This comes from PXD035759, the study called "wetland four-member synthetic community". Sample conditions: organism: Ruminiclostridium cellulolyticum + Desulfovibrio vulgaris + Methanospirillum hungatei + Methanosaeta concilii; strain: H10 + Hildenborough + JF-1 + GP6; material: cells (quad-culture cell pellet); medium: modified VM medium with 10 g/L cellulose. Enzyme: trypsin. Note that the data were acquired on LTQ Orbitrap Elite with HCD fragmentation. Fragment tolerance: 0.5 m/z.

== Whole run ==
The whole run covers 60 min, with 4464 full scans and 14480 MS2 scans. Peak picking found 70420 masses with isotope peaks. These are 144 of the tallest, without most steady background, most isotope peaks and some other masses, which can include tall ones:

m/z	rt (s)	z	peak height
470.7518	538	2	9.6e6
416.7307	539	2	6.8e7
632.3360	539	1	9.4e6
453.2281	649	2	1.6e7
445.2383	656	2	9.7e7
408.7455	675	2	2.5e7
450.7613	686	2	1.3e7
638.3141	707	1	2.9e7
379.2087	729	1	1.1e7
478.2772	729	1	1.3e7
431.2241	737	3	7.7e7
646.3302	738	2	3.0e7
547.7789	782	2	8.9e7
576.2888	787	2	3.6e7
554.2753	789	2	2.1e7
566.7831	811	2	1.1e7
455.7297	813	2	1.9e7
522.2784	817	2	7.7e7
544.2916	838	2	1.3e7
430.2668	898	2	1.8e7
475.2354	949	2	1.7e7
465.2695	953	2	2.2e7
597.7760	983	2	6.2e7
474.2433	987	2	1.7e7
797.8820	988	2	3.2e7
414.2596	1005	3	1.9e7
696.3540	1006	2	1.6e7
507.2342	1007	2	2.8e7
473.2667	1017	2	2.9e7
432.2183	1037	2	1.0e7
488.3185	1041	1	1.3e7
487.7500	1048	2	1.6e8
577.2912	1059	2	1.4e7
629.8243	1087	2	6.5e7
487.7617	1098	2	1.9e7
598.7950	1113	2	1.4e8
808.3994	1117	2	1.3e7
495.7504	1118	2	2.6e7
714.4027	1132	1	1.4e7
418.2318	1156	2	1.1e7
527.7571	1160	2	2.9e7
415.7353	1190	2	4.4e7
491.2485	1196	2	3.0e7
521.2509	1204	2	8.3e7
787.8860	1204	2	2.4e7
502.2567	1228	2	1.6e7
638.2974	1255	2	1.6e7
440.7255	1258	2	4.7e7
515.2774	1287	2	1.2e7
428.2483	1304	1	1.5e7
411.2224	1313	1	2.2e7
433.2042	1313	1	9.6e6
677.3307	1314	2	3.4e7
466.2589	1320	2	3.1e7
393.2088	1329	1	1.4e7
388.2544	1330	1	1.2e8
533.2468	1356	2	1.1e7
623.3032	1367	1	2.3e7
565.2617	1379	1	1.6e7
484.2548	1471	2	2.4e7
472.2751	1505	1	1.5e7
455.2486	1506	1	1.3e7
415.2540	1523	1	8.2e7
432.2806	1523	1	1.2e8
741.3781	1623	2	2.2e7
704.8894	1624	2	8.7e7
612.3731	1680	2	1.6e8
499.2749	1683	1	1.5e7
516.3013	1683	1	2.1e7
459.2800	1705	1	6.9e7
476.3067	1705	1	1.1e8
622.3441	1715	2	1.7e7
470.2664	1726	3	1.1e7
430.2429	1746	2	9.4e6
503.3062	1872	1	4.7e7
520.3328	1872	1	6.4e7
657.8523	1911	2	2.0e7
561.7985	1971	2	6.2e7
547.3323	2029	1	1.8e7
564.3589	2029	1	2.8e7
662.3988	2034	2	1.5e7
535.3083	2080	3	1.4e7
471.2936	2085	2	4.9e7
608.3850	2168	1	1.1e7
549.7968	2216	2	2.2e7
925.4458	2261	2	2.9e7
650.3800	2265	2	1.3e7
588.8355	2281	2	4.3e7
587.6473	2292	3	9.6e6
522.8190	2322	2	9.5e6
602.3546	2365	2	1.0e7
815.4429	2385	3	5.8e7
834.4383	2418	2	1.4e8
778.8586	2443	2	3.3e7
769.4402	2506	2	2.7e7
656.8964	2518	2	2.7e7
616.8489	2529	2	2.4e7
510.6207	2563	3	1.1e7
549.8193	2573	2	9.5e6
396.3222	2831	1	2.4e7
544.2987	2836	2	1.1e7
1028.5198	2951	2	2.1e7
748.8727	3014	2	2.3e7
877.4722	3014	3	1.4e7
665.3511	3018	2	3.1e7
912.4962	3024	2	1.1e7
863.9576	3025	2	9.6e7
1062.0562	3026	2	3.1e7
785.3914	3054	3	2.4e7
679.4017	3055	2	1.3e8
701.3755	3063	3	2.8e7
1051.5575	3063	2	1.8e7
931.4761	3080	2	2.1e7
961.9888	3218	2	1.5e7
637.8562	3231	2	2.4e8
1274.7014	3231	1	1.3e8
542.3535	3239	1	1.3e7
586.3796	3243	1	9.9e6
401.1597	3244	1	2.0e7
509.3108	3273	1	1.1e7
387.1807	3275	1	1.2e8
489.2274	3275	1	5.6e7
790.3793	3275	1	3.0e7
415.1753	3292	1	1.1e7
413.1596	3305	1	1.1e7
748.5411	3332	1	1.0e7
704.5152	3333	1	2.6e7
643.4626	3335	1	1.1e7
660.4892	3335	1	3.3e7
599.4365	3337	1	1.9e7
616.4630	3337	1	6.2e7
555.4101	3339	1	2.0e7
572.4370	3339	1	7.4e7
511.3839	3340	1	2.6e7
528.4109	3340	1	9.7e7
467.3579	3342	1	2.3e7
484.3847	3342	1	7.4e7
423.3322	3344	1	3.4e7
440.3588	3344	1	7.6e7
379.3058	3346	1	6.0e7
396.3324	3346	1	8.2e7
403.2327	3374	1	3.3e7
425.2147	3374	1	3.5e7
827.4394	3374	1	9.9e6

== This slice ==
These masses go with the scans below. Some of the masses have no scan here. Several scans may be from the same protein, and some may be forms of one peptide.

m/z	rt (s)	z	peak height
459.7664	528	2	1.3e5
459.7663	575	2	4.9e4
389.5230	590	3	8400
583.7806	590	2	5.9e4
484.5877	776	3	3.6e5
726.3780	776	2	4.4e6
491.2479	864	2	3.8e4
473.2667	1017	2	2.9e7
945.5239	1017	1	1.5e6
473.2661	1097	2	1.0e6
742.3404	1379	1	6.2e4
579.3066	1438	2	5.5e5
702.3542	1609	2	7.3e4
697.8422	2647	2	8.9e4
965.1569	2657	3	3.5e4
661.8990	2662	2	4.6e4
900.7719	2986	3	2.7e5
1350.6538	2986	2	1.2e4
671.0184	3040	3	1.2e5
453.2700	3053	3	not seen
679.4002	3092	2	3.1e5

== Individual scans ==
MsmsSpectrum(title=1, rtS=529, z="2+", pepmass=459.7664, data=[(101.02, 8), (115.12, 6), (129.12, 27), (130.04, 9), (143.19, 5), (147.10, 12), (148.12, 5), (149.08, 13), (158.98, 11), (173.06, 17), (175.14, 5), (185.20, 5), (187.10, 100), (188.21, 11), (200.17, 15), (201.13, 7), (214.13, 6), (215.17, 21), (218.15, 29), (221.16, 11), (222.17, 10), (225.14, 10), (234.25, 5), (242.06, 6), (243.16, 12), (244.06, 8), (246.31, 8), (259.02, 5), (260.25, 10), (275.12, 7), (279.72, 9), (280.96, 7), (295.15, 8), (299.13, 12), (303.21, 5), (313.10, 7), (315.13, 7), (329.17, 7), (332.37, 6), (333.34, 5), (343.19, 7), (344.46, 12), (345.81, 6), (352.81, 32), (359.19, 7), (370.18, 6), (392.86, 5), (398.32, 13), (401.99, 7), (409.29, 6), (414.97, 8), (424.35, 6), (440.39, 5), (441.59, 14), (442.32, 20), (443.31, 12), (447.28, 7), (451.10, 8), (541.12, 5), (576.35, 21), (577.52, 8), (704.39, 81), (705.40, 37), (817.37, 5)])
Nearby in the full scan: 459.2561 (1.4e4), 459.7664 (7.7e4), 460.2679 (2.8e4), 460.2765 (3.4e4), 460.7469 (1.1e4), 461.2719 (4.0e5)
Peptide call: TIKENVSK
Confidence: very high
Marked peaks:
- a2+, 187.10
- y6+, 704.39
- y6+ isotope, 705.40
- y6++, 352.81
- y1-H2O+, 129.12
- b2+, 215.17
- y5+, 576.35
- y1+, 147.10
- y5+ isotope, 577.52
- b3+, 343.19
- y4+, 447.28
- y7++, 409.29
- y2+, 234.25
- y7+, 817.37

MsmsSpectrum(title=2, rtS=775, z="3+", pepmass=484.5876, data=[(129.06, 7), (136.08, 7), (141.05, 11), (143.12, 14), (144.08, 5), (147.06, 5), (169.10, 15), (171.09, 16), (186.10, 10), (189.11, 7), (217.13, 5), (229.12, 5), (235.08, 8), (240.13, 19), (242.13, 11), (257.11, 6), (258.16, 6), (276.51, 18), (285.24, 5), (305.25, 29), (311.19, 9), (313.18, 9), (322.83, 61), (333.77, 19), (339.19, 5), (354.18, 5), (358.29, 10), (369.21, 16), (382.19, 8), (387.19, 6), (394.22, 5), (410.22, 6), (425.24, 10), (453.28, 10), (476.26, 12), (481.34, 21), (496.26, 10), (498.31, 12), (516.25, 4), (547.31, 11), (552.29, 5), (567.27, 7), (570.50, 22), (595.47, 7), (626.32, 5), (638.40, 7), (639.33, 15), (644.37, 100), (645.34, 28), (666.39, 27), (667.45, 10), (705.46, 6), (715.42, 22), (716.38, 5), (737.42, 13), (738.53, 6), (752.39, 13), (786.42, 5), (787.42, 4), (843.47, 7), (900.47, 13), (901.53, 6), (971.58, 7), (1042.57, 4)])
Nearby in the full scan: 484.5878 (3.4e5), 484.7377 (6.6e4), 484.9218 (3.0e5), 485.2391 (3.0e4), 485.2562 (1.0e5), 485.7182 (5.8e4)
Peptide call: VAAAPAAGGAAPAAEEK
Confidence: very high
Marked peaks:
- y6+, 644.37
- y6++, 322.83
- b8++, 305.25
- y6+ isotope, 645.34
- b9+, 666.39
- y13++, 570.50
- y7+, 715.42
- b6+, 481.34
- b9++, 333.77
- b2+, 171.09
- b10++, 369.21
- a2+, 143.12
- b10+, 737.42
- y10+, 900.47
- y4+, 476.26
- y5+, 547.31
- b3+, 242.13
- b12++ or a6+, 453.28
- y7++, 358.29
- b9+ isotope, 667.45
- b4+, 313.18
- y11+, 971.58
- y9+, 843.47
- y2-H2O+, 258.16
- b5+, 410.22
- b10+ isotope, 738.53
- y3-H2O+, 387.19
- y10+ isotope, 901.53
- y8+, 786.42
- y1+, 147.06
- y7+ isotope, 716.38
- a4+, 285.24
- b7+, 552.29
- y6-H2O+, 626.32
- y12+, 1042.57

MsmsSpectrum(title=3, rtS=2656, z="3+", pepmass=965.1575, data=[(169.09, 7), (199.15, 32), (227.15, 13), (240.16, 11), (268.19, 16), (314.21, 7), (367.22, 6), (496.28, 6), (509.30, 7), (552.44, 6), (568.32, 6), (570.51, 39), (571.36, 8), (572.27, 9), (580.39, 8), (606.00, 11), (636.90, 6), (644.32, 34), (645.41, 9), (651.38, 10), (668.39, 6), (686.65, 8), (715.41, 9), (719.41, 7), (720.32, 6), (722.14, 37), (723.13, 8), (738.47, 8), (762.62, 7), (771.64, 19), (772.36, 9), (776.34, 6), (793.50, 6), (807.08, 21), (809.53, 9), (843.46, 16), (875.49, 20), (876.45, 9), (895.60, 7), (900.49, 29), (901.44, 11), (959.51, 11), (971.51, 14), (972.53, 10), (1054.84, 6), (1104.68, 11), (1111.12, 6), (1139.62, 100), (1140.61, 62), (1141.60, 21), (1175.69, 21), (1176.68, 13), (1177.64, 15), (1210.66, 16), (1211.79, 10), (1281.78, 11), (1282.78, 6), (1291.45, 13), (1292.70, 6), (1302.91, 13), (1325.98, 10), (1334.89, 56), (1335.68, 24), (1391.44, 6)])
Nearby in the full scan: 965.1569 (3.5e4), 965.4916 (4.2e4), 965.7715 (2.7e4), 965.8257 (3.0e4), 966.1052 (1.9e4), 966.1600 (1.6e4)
Relative to scan 2, this peptide measures about 1441.71 Da heavier. Shared peaks include that scan's y6+, y7+, y9+, y10+, y11+ and y13++. Shifted by that mass, divided by the ion's charge: scan 2's b9++ to 1054.84 (b24++ here).
Peptide call: ALEEEFGVSAAAPVAVAAAPAAGGAAPAAEEK
Confidence: high
Marked peaks:
- y13+, 1139.62
- y13+ isotope, 1140.61
- y13++, 570.51
- b15++, 722.14
- y6+, 644.32
- y10+, 900.49
- b12+, 1175.69
- b17++, 807.08
- b8+, 875.49
- b16++, 771.64
- y14+, 1210.66
- y9+, 843.46
- y11+, 971.51
- b12+ isotope, 1176.68
- y15+, 1281.78
- b11+, 1104.68
- prec-H2O+++, 959.51
- y14++, 606.00
- y10+ isotope, 901.44
- y14+ isotope, 1211.79
- y11+ isotope, 972.53
- y7+, 715.41
- b8+ isotope, 876.45
- b5+, 572.27
- y6+ isotope, 645.41
- y21++, 895.60
- b6+, 719.41
- b3+, 314.21
- y15+ isotope, 1282.78
- b7+, 776.34
- b24++, 1054.84
- b13++, 636.90

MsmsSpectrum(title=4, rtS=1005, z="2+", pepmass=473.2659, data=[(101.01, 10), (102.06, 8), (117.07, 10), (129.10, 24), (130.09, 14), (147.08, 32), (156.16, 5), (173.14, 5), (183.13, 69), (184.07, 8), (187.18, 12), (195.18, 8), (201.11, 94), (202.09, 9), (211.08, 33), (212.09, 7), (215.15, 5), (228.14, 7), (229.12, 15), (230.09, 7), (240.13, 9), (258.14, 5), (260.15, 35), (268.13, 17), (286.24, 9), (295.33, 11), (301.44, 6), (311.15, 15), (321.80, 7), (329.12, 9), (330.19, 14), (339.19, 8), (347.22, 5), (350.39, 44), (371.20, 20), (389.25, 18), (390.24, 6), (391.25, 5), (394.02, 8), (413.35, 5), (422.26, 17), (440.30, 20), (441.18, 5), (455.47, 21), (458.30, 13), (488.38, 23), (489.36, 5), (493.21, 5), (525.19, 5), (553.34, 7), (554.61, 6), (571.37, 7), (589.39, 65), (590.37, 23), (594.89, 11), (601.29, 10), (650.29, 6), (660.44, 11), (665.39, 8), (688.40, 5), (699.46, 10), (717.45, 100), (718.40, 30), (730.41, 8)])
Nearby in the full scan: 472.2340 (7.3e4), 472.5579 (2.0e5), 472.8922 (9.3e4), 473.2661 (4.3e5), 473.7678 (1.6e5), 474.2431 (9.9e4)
Peptide call: EVGATVEIK
Confidence: very high
Marked peaks:
- y7+, 717.45
- a2+, 201.11
- y5+, 589.39
- y7-H2O++, 350.39
- y2+, 260.15
- b2-H2O+, 211.08
- y1+, 147.08
- y7+ isotope, 718.40
- y1-H2O+, 129.10
- y4+, 488.38
- y5+ isotope, 590.37
- b5-H2O+, 440.30
- y3-H2O+, 371.20
- y3+, 389.25
- b3-H2O+, 268.13
- b2+, 229.12
- b5+, 458.30
- y5++, 295.33
- y6+, 660.44
- y7-H2O+, 699.46
- b3+, 286.24
- b4-H2O+, 339.19
- y5-H2O+, 571.37
- y3+ isotope, 390.24
- a3+, 258.14
- b5-H2O+ isotope, 441.18
- y4+ isotope, 489.36

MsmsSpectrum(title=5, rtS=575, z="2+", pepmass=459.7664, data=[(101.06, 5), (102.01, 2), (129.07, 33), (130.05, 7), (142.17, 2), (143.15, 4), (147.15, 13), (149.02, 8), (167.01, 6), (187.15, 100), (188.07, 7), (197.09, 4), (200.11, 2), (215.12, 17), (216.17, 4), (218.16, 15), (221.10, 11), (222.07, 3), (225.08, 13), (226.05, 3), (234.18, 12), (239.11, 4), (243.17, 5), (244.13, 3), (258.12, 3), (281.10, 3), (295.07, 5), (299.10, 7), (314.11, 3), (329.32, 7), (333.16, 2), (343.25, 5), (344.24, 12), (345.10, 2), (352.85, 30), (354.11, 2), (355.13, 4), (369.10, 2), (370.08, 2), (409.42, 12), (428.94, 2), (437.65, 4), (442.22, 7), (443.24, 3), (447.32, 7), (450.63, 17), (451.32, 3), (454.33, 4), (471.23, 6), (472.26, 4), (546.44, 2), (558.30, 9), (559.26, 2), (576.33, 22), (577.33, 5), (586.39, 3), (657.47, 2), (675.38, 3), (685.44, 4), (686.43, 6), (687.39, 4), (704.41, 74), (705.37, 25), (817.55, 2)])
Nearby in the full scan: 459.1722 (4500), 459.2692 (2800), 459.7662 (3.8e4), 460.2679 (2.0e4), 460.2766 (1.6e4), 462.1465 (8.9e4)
Same precursor as scan 1. Shared peaks include that scan's y1+, y2+, y4+, y5+, y6+, y6++, y7+ and y7++.
Peptide call: TIKENVSK
Confidence: very high
Marked peaks:
- a2+, 187.15
- y6+, 704.41
- y1-H2O+, 129.07
- y6++, 352.85
- y6+ isotope, 705.37
- y5+, 576.33
- prec-H2O++, 450.63
- b2+, 215.12
- y1+, 147.15
- y7++, 409.42
- y2+, 234.18
- y5-H2O+ or a5+, 558.30
- y4+, 447.32
- y6-H2O+, 686.43
- y5+ isotope, 577.33
- b3+, 343.25
- b6+, 685.44
- b2-H2O+, 197.09
- b4-H2O+, 454.33
- b5+, 586.39
- a6+, 657.47
- y3+, 333.16
- y7+, 817.55

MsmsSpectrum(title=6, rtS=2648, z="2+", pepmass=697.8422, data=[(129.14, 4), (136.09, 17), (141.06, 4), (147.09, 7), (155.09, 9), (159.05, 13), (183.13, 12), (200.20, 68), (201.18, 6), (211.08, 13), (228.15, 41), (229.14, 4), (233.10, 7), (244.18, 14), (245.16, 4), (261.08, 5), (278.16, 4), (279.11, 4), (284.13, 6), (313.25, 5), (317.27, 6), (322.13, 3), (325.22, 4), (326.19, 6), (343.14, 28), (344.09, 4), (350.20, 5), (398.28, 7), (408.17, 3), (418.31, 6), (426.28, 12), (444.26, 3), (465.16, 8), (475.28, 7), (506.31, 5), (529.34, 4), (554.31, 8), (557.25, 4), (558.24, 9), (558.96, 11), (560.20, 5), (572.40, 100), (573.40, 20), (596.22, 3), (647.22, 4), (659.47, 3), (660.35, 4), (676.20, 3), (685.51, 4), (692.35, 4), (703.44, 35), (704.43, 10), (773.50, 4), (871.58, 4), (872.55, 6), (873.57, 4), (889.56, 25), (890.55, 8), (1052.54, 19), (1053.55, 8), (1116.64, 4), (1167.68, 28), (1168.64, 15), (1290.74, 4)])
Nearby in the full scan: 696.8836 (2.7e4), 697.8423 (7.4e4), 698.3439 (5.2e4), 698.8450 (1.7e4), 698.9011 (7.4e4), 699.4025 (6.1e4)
Peptide call: NLDYWMPGTGIK
Confidence: very high
Marked peaks:
- y6+, 572.40
- a2+, 200.20
- b2+, 228.15
- y7+, 703.44
- b3+, 343.14
- y10+, 1167.68
- y8+, 889.56
- y6+ isotope, 573.40
- y9+, 1052.54
- Imm-Y, 136.09
- y10+ isotope, 1168.64
- b2-NH3+, 211.08
- Imm-W, 159.05
- y7+ isotope, 704.43
- y6-H2O+, 554.31
- y8+ isotope, 890.55
- y9+ isotope, 1053.55
- y5+, 475.28
- y1+, 147.09
- y8-NH3+, 872.55
- b3-NH3+, 326.19
- y3+, 317.27
- y4+, 418.31
- b4+, 506.31
- y7-H2O+, 685.51
- y1-H2O+, 129.14
- y8-H2O+, 871.58
- b3-H2O+, 325.22
- y8-NH3+ isotope, 873.57
- b5+, 692.35

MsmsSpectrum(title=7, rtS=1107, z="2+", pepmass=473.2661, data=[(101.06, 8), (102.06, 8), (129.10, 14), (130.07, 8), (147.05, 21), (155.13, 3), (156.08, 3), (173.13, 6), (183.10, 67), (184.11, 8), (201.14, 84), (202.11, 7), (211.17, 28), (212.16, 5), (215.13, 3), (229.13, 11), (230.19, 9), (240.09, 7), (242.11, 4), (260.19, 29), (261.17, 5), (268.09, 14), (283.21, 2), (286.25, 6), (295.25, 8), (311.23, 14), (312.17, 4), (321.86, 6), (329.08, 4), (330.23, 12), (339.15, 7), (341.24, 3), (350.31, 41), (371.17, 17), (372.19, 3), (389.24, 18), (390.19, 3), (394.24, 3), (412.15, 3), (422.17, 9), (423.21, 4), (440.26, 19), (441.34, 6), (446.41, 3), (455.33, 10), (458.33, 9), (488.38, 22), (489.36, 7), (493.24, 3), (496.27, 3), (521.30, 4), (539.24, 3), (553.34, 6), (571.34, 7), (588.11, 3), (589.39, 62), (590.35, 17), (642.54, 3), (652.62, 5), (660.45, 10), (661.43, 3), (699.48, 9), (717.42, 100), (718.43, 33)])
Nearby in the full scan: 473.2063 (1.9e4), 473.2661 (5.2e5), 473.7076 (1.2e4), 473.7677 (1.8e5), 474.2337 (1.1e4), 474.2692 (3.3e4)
The same precursor as scan 4, but 2 min later. The peaks in common include scan 4's b5+, y1+, y2+, y3+, y4+, y5+, y6+ and y7+.
Peptide call: EVGATVEIK
Confidence: very high
Marked peaks:
- y7+, 717.42
- a2+, 201.14
- y5+, 589.39
- y7-H2O++, 350.31
- y7+ isotope, 718.43
- y2+, 260.19
- b2-H2O+, 211.17
- y4+, 488.38
- y1+, 147.05
- b5-H2O+, 440.26
- y3+, 389.24
- y5+ isotope, 590.35
- y3-H2O+, 371.17
- b3-H2O+, 268.09
- y1-H2O+, 129.10
- b2+, 229.13
- y6+, 660.45
- b5+, 458.33
- y7-H2O+, 699.48
- a1+, 102.06
- y5-H2O+, 571.34
- b4-H2O+, 339.15
- y4+ isotope, 489.36
- b5-H2O+ isotope, 441.34
- y3+ isotope, 390.19
- y6+ isotope, 661.43
- b6-H2O+, 539.24

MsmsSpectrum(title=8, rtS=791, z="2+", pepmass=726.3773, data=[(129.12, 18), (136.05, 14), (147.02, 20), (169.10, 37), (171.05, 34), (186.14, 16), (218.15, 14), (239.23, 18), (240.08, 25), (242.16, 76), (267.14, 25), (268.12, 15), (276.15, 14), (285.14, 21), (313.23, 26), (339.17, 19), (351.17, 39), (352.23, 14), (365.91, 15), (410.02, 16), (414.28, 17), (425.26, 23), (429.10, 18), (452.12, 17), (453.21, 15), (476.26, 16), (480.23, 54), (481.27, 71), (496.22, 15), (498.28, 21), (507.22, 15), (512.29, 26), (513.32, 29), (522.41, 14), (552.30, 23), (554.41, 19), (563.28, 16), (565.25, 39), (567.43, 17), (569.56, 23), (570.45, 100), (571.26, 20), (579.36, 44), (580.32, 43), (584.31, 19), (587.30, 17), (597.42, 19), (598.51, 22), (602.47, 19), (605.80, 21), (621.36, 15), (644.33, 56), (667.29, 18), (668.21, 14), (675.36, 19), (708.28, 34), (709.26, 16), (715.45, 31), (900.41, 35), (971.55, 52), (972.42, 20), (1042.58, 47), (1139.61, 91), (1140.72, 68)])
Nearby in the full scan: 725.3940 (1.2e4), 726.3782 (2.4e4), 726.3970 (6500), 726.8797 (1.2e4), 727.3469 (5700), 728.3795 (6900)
Same neutral mass as scan 2, in a different charge state and at about the same time. The peaks in common include that scan's y1+, y4+, y6+, y7+, y10+, y11+, y12+ and y13++.
Peptide call: VAAAPAAGGAAPAAEEK
Confidence: very high
Marked peaks:
- y13++, 570.45
- y13+, 1139.61
- b3+, 242.16
- b6+, 481.27
- y13+ isotope, 1140.72
- y6+, 644.33
- y11+, 971.55
- y12+, 1042.58
- y10+, 900.41
- b2+, 171.05
- y7+, 715.45
- b4+, 313.23
- b7+, 552.30
- a4+, 285.14
- y14++, 605.80
- y1+, 147.02
- y11+ isotope, 972.42
- y1-H2O+, 129.12
- y4+, 476.26
- y2+, 276.15

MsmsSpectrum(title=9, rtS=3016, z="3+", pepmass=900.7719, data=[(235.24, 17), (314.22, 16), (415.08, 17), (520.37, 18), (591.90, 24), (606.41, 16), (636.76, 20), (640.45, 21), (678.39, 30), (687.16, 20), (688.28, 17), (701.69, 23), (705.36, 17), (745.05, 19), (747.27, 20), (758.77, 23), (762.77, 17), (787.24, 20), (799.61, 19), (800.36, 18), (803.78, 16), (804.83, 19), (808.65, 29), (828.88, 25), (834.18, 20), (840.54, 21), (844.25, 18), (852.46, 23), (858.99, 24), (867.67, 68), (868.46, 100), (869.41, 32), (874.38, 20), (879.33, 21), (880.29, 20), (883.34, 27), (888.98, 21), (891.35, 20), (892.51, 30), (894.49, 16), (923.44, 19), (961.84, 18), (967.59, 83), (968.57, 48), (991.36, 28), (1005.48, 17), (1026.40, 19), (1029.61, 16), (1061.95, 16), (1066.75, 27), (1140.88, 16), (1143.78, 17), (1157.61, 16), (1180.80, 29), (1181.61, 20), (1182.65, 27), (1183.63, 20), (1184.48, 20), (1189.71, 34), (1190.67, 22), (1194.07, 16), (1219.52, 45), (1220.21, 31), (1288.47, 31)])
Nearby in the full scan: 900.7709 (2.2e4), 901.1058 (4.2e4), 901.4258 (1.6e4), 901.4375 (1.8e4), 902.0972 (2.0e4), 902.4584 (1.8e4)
Peptide call: KDIYGNSTFYTTENVVSTTTSPFK
Confidence: high
Marked peaks:
- y8+, 868.46
- y9+, 967.59
- b15++, 867.67
- y9+ isotope, 968.57
- b10+, 1189.71
- y8+ isotope, 869.41
- y22-H2O++, 1220.21
- y11+, 1180.80
- y10+, 1066.75
- b10+ isotope, 1190.67
- b8+, 879.33
- y11+ isotope, 1181.61
- b9+, 1026.40
- b4+, 520.37
- y18++, 1005.48
- b19++, 1061.95

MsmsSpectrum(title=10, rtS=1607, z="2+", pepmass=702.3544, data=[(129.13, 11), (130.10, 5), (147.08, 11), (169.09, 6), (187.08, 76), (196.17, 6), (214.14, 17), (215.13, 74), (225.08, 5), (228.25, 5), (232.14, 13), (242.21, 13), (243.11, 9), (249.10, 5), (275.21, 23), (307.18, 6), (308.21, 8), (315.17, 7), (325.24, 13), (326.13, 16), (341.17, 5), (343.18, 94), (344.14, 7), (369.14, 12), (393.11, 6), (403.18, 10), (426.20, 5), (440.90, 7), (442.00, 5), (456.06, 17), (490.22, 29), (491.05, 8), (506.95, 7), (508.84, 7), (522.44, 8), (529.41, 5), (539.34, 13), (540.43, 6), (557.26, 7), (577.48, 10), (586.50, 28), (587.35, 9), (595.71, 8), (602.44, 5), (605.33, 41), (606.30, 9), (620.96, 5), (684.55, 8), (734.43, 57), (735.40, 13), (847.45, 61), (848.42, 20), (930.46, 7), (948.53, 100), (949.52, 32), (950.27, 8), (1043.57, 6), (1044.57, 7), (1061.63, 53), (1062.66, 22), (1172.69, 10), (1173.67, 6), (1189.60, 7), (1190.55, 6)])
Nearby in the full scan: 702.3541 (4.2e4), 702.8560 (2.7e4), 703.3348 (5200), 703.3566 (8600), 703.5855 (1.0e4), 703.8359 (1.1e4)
Peptide call: DVQLTLEDSQGAK
Confidence: very high
Marked peaks:
- y9+, 948.53
- b3+, 343.18
- a2+, 187.08
- b2+, 215.13
- y8+, 847.45
- y7+, 734.43
- y10+, 1061.63
- y6+, 605.33
- y9+ isotope, 949.52
- y5+, 490.22
- y11-H2O++, 586.50
- y3+, 275.21
- y10+ isotope, 1062.66
- y8+ isotope, 848.42
- b3-NH3+, 326.13
- b3-H2O+, 325.24
- b5-H2O+, 539.34
- y7+ isotope, 735.40
- y1+, 147.08
- y1-H2O+, 129.13
- y11-NH3+, 1172.69
- y4+, 403.18
- y6+ isotope, 606.30
- y5+ isotope, 491.05
- a3+, 315.17
- y9-H2O+, 930.46
- y10-NH3+, 1044.57
- y11+, 1189.60
- b5+, 557.26
- y11+ isotope, 1190.55
- y11-NH3+ isotope, 1173.67
- y10-H2O+, 1043.57
- a5+, 529.41

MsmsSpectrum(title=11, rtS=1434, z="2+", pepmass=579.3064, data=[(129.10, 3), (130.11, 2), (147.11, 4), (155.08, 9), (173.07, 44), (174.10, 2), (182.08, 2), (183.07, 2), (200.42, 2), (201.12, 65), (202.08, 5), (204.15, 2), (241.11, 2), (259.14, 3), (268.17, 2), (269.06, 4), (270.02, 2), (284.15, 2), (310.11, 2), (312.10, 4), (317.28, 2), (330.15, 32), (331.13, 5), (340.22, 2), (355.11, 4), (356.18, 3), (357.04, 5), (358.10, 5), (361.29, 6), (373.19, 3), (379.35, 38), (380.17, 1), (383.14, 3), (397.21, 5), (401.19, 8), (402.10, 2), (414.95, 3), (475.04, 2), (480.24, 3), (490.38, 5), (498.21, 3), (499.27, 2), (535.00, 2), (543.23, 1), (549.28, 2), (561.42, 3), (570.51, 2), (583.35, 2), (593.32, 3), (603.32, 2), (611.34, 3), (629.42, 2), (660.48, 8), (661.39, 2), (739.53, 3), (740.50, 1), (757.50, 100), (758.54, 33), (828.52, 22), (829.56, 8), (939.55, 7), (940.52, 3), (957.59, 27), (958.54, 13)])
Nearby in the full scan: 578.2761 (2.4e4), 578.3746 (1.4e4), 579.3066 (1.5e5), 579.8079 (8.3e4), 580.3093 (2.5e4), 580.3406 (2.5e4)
Peptide call: AEEAPGLETLK
Confidence: very high
Marked peaks:
- y7+, 757.50
- b2+, 201.12
- a2+, 173.07
- y7++, 379.35
- y7+ isotope, 758.54
- b3+, 330.15
- y9+, 957.59
- y8+, 828.52
- y9+ isotope, 958.54
- b4+, 401.19
- y8+ isotope, 829.56
- y6+, 660.48
- y9-H2O+, 939.55
- y3+, 361.29
- y4+, 490.38
- y1+, 147.11
- b3-H2O+, 312.10
- b4-H2O+, 383.14
- y7-H2O+, 739.53
- y1-H2O+, 129.10
- b5+, 498.21
- b5-H2O+, 480.24
- y8++, 414.95
- a4+, 373.19
- y6+ isotope, 661.39
- prec-H2O++, 570.51
- b4+ isotope, 402.10

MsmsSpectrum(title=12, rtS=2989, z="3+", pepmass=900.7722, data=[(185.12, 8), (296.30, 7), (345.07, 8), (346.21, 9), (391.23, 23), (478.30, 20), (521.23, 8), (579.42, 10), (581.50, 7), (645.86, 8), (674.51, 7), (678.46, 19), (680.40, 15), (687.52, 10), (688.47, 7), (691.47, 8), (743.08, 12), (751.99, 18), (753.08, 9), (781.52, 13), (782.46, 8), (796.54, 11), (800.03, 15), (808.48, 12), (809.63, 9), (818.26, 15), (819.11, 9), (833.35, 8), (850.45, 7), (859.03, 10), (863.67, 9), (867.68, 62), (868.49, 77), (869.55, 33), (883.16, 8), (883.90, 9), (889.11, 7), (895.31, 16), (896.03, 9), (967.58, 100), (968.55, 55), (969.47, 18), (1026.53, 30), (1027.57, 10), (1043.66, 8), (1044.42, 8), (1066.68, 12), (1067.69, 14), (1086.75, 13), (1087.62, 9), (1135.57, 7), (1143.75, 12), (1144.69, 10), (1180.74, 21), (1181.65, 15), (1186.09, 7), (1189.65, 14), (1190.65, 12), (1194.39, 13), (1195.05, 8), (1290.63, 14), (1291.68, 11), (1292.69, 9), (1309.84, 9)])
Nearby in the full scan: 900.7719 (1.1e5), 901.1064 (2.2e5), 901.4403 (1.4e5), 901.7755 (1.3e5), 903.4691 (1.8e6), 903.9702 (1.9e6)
The same precursor as scan 9 and at about the same time. Recurring here: that scan's b9+, b10+, b15++, y8+, y9+, y10+ and y11+.
Peptide call: KDIYGNSTFYTTENVVSTTTSPFK
Confidence: very high
Marked peaks:
- y9+, 967.58
- y8+, 868.49
- b15++, 867.68
- y9+ isotope, 968.55
- y8+ isotope, 869.55
- b9+, 1026.53
- y3+, 391.23
- y11+, 1180.74
- y4+, 478.30
- b13-H2O++, 751.99
- y11+ isotope, 1181.65
- y6+, 680.40
- b10+, 1189.65
- b11+, 1290.63
- y7+, 781.52
- b10+ isotope, 1190.65
- y10+, 1066.68
- b11+ isotope, 1291.68
- b9+ isotope, 1027.57
- y5+, 579.42
- b12-H2O++, 687.52
- y12+, 1309.84
- b6++, 346.21
- b6+, 691.47
- b11++, 645.86
- y7+ isotope, 782.46
- y8-H2O+, 850.45

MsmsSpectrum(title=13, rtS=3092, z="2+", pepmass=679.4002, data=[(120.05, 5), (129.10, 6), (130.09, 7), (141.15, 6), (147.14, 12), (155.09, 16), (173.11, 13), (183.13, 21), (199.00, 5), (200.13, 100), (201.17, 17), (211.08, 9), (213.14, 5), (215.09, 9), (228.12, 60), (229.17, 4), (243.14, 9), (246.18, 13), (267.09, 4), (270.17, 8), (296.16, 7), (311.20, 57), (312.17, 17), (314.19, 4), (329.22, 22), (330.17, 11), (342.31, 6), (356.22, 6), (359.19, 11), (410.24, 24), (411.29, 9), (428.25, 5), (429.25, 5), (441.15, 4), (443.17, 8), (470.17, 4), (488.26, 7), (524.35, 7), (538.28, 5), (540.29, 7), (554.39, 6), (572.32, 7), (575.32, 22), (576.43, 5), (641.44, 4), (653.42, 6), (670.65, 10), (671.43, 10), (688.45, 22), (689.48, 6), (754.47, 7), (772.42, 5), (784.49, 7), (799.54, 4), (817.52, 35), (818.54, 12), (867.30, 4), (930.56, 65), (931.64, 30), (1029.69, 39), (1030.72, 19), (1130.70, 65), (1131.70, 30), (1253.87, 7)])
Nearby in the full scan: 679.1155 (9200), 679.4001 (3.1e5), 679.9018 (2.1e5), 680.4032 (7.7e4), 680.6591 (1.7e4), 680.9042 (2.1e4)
Peptide call: NLTVLELSELVK
Confidence: very high
Marked peaks:
- a2+, 200.13
- y8+, 930.56
- y10+, 1130.70
- b2+, 228.12
- b3-H2O+, 311.20
- y9+, 1029.69
- y7+, 817.52
- y10+ isotope, 1131.70
- y8+ isotope, 931.64
- b4-H2O+, 410.24
- y6+, 688.45
- y5+, 575.32
- b3+, 329.22
- y9+ isotope, 1030.72
- y2+, 246.18
- y7+ isotope, 818.54
- y1+, 147.14
- y3+, 359.19
- prec-H2O++, 670.65
- b2-NH3+, 211.08
- y4+, 488.26
- y1-NH3+, 130.09
- b5-NH3+, 524.35
- y3-NH3+, 342.31
- y1-H2O+, 129.10
- y6+ isotope, 689.48
- b6-NH3+, 653.42
- y5+ isotope, 576.43
- b4+, 428.25
- y7-H2O+, 799.54

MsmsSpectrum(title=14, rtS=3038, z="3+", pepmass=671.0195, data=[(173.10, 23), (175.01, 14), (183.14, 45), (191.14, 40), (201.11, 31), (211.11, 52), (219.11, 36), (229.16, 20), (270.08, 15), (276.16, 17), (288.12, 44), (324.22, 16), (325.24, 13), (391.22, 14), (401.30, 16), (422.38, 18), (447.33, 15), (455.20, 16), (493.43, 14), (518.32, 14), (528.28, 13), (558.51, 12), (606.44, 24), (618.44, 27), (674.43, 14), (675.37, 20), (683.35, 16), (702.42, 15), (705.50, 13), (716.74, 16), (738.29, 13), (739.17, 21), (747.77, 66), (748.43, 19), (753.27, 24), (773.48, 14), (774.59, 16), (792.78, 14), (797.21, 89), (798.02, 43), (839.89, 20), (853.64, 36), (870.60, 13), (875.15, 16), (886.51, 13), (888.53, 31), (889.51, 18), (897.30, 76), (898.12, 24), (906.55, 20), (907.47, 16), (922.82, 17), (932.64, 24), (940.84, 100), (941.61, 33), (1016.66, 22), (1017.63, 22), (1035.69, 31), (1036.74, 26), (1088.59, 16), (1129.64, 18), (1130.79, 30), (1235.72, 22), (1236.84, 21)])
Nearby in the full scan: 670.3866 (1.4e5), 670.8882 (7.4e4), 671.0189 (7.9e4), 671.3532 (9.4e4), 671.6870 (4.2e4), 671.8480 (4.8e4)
Peptide call: MSSIVEESIENSVLAFKK
Confidence: very high
Marked peaks:
- y17++, 940.84
- y14++, 797.21
- y16++, 897.30
- y13++, 747.77
- b3-H2O+, 288.12
- a2+, 191.14
- b2+, 219.11
- y15++, 853.64
- y9+, 1035.69
- b2-H2O+, 201.11
- y11++, 618.44
- y9+ isotope, 1036.74
- y5+, 606.44
- y11+, 1235.72
- y11+ isotope, 1236.84
- y8+, 906.55
- a7+, 748.43
- y3+, 422.38
- y12++, 683.35
- b4-H2O+, 401.30
- y7-H2O+, 774.59
- b5+ or y9++, 518.32
- a4+, 391.22
- y4+, 493.43
- y7+, 792.78
- y6+, 705.50

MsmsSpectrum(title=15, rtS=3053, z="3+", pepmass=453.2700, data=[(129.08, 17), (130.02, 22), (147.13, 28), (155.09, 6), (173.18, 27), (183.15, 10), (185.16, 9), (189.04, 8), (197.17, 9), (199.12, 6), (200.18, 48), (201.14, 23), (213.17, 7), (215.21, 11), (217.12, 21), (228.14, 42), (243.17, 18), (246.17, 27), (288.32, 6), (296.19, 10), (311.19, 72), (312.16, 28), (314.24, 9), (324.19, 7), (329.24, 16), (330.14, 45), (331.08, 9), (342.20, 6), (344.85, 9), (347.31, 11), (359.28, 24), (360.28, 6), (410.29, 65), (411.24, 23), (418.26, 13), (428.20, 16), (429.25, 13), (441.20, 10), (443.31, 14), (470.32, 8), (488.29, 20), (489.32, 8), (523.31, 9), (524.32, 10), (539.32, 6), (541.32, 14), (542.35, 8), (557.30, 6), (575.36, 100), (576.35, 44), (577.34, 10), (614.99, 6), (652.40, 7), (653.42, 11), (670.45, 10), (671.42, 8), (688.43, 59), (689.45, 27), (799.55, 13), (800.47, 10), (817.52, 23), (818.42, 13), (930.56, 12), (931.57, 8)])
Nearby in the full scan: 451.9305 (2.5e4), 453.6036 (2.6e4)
The same neutral mass as scan 13, at another charge. Shared peaks include that scan's y1+, y2+, y3+, y4+, y5+, y6+, y7+ and y8+.
Peptide call: NLTVLELSELVK
Confidence: very high
Marked peaks:
- y5+, 575.36
- b3-H2O+, 311.19
- b4-H2O+, 410.29
- y6+, 688.43
- a2+, 200.18
- y5+ isotope, 576.35
- b2+, 228.14
- y1+, 147.13
- y2+, 246.17
- y6+ isotope, 689.45
- y3+, 359.28
- y7+, 817.52
- y4+, 488.29
- y1-H2O+, 129.08
- b3+, 329.24
- b4+, 428.20
- b5+, 541.32
- y7+ isotope, 818.42
- y8+, 930.56
- b5-NH3+, 524.32
- b6+ or y6-H2O+, 670.45
- b5-H2O+, 523.31
- y6++, 344.85
- y4-H2O+, 470.32
- y4+ isotope, 489.32
- y8+ isotope, 931.57
- b6-H2O+, 652.40
- y3+ isotope, 360.28
- y5++, 288.32
- y3-NH3+, 342.20

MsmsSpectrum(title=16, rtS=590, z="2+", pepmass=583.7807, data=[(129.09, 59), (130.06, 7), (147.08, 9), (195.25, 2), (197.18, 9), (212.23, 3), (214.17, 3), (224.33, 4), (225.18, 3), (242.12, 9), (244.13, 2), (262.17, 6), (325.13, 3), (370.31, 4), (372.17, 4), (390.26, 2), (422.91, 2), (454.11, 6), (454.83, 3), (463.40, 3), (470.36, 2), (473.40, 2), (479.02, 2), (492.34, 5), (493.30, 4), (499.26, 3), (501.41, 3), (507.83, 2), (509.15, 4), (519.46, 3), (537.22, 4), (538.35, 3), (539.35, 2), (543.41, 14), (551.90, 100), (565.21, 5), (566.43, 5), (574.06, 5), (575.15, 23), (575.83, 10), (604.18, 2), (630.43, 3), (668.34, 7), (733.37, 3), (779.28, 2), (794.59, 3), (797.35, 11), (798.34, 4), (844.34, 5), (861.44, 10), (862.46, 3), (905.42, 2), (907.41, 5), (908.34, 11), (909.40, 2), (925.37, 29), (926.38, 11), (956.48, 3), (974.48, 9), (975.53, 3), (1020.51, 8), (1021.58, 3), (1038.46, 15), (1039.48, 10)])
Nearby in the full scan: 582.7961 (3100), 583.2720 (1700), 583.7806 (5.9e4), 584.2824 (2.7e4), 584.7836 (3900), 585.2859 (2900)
Peptide call: KIQEMM(ox)QDK
Confidence: high
Marked peaks:
- y1-H2O+, 129.09
- y7+, 925.37
- y8+, 1038.46
- y6+, 797.35
- y7+ isotope, 926.38
- y7-NH3+, 908.34
- y8+ isotope, 1039.48
- b2+, 242.12
- y1+, 147.08
- y5+, 668.34
- y2+, 262.17
- y7-H2O+, 907.41
- y3-H2O+, 372.17
- y6+ isotope, 798.34
- b2-H2O+, 224.33
- y4+, 537.22
- b3+, 370.31
- a2+, 214.17
- b4+, 499.26
- b5+, 630.43
- y2-H2O+, 244.13
- y3+, 390.26
- y7-NH3+ isotope, 909.40
- y6-H2O+, 779.28
- b7+, 905.42

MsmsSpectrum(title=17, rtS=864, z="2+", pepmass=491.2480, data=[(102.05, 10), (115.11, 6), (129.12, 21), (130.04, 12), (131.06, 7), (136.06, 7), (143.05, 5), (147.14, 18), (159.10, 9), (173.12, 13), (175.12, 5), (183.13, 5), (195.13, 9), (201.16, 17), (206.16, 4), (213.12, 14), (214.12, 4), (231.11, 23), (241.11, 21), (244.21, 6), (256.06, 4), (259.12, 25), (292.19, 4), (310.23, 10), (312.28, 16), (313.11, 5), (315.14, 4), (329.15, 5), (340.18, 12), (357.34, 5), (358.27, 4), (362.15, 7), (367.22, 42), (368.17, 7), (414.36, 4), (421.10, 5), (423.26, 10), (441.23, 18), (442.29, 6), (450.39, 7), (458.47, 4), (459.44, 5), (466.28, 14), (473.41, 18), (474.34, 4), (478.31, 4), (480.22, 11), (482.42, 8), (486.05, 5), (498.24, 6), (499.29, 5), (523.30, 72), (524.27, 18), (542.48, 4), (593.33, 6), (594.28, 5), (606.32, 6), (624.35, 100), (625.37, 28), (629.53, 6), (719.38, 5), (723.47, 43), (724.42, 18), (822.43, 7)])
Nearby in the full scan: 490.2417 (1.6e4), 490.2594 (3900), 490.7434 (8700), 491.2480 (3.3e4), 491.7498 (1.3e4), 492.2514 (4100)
Peptide call: EEVTGVGYK
Confidence: very high
Marked peaks:
- y6+, 624.35
- y5+, 523.30
- y7+, 723.47
- y3+, 367.22
- y6+ isotope, 625.37
- b2+, 259.12
- a2+, 231.11
- b2-H2O+, 241.11
- y1-H2O+, 129.12
- y1+, 147.14
- y5+ isotope, 524.27
- b4-H2O+, 441.23
- y7+ isotope, 724.42
- y4+, 466.28
- b3-H2O+, 340.18
- a1+, 102.05
- y2+, 310.23
- y3+ isotope, 368.17
- Imm-Y, 136.06
- b4-H2O+ isotope, 442.29
- b5-H2O+, 498.24
- y6-H2O+, 606.32
- y2-H2O+, 292.19

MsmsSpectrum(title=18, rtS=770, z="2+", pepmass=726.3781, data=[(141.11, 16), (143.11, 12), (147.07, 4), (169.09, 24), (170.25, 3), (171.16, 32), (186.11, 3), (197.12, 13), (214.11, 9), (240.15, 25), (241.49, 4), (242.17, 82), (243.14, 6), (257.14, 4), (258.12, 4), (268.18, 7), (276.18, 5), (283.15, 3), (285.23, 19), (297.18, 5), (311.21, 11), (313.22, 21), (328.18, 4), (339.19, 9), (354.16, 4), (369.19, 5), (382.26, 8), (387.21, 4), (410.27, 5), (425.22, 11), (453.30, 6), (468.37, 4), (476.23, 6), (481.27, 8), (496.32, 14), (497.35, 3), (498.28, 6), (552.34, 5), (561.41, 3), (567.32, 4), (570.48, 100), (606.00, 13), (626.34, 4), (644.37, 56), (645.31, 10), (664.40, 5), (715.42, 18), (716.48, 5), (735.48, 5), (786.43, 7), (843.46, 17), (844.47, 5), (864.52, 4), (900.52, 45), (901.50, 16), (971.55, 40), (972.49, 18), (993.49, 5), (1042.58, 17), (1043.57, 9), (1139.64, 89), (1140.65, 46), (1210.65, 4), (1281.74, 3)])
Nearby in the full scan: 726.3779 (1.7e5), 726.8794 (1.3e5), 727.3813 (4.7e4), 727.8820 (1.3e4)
The same neutral mass as scan 2, at another charge and at about the same time. The peaks in common include that scan's y6+, y7+, y8+, y9+, y10+, y11+, y12+ and y13++.
Peptide call: VAAAPAAGGAAPAAEEK
Confidence: very high
Marked peaks:
- y13++, 570.48
- y13+, 1139.64
- b3+, 242.17
- y6+, 644.37
- y13+ isotope, 1140.65
- y10+, 900.52
- y11+, 971.55
- b2+, 171.16
- b4+, 313.22
- a4+, 285.23
- y7+, 715.42
- y11+ isotope, 972.49
- y12+, 1042.58
- y9+, 843.46
- y10+ isotope, 901.50
- y14++, 606.00
- a2+, 143.11
- y6+ isotope, 645.31
- a3+, 214.11
- y12+ isotope, 1043.57
- a5+, 382.26
- b6+, 481.27
- y8+, 786.43
- a6+, 453.30
- y4+, 476.23
- b5+, 410.27
- y9+ isotope, 844.47
- y2+, 276.18
- b7+, 552.34
- y7+ isotope, 716.48
- y1+, 147.07
- y3-H2O+, 387.21
- y6-H2O+, 626.34
- y14+, 1210.65
- y15+, 1281.74

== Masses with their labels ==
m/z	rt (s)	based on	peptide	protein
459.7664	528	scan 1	TIKENVSK	rplL
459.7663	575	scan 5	TIKENVSK	rplL
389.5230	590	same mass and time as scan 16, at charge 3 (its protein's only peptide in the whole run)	KIQEMM(ox)QDK	Membrane trafficking protein (B8I5S6) (rests on one peptide)
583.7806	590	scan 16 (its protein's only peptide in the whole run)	KIQEMM(ox)QDK	Membrane trafficking protein (B8I5S6) (rests on one peptide)
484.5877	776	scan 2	VAAAPAAGGAAPAAEEK	rplL
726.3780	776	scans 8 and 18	VAAAPAAGGAAPAAEEK	rplL
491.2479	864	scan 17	EEVTGVGYK	Uncharacterized protein (B8I4L7)
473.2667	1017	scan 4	EVGATVEIK	rplL
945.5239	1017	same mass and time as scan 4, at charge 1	EVGATVEIK	rplL
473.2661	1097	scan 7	EVGATVEIK	rplL
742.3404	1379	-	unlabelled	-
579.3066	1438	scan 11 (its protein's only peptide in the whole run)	AEEAPGLETLK	Stage 0 sporulation protein A homolog (B8I456) (rests on one peptide)
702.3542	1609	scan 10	DVQLTLEDSQGAK	cel9Q
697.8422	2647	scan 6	NLDYWMPGTGIK	cel9Q
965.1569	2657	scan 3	ALEEEFGVSAAAPVAVAAAPAAGGAAPAAEEK	rplL
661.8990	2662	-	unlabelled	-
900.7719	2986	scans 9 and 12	KDIYGNSTFYTTENVVSTTTSPFK	Uncharacterized protein (B8I4L7)
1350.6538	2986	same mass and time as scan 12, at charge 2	KDIYGNSTFYTTENVVSTTTSPFK	Uncharacterized protein (B8I4L7)
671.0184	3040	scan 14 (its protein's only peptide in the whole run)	MSSIVEESIENSVLAFKK	Phosphate-specific transport system accessory protein PhoU (B8I417) (rests on one peptide)
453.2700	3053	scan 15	NLTVLELSELVK	rplL
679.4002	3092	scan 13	NLTVLELSELVK	rplL

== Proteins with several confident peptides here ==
- Scans 1, 2, 3, 4, 5, 7, 8, 13, 15 and 18: 5 peptides of Large ribosomal subunit protein bL12 (rplL, B8I5N1). These scans cover residues 15-58, 100-107 and 119-127 of its 127 residues.
- Scans 6 and 10: 2 peptides of Glucanase (cel9Q, Q0PRN4). These scans cover residues 315-326 and 548-560 of its 715 residues.
- Scans 9, 12 and 17: 2 peptides of Uncharacterized protein (Ccel_0183, B8I4L7). These scans cover residues 211-243 of its 334 residues.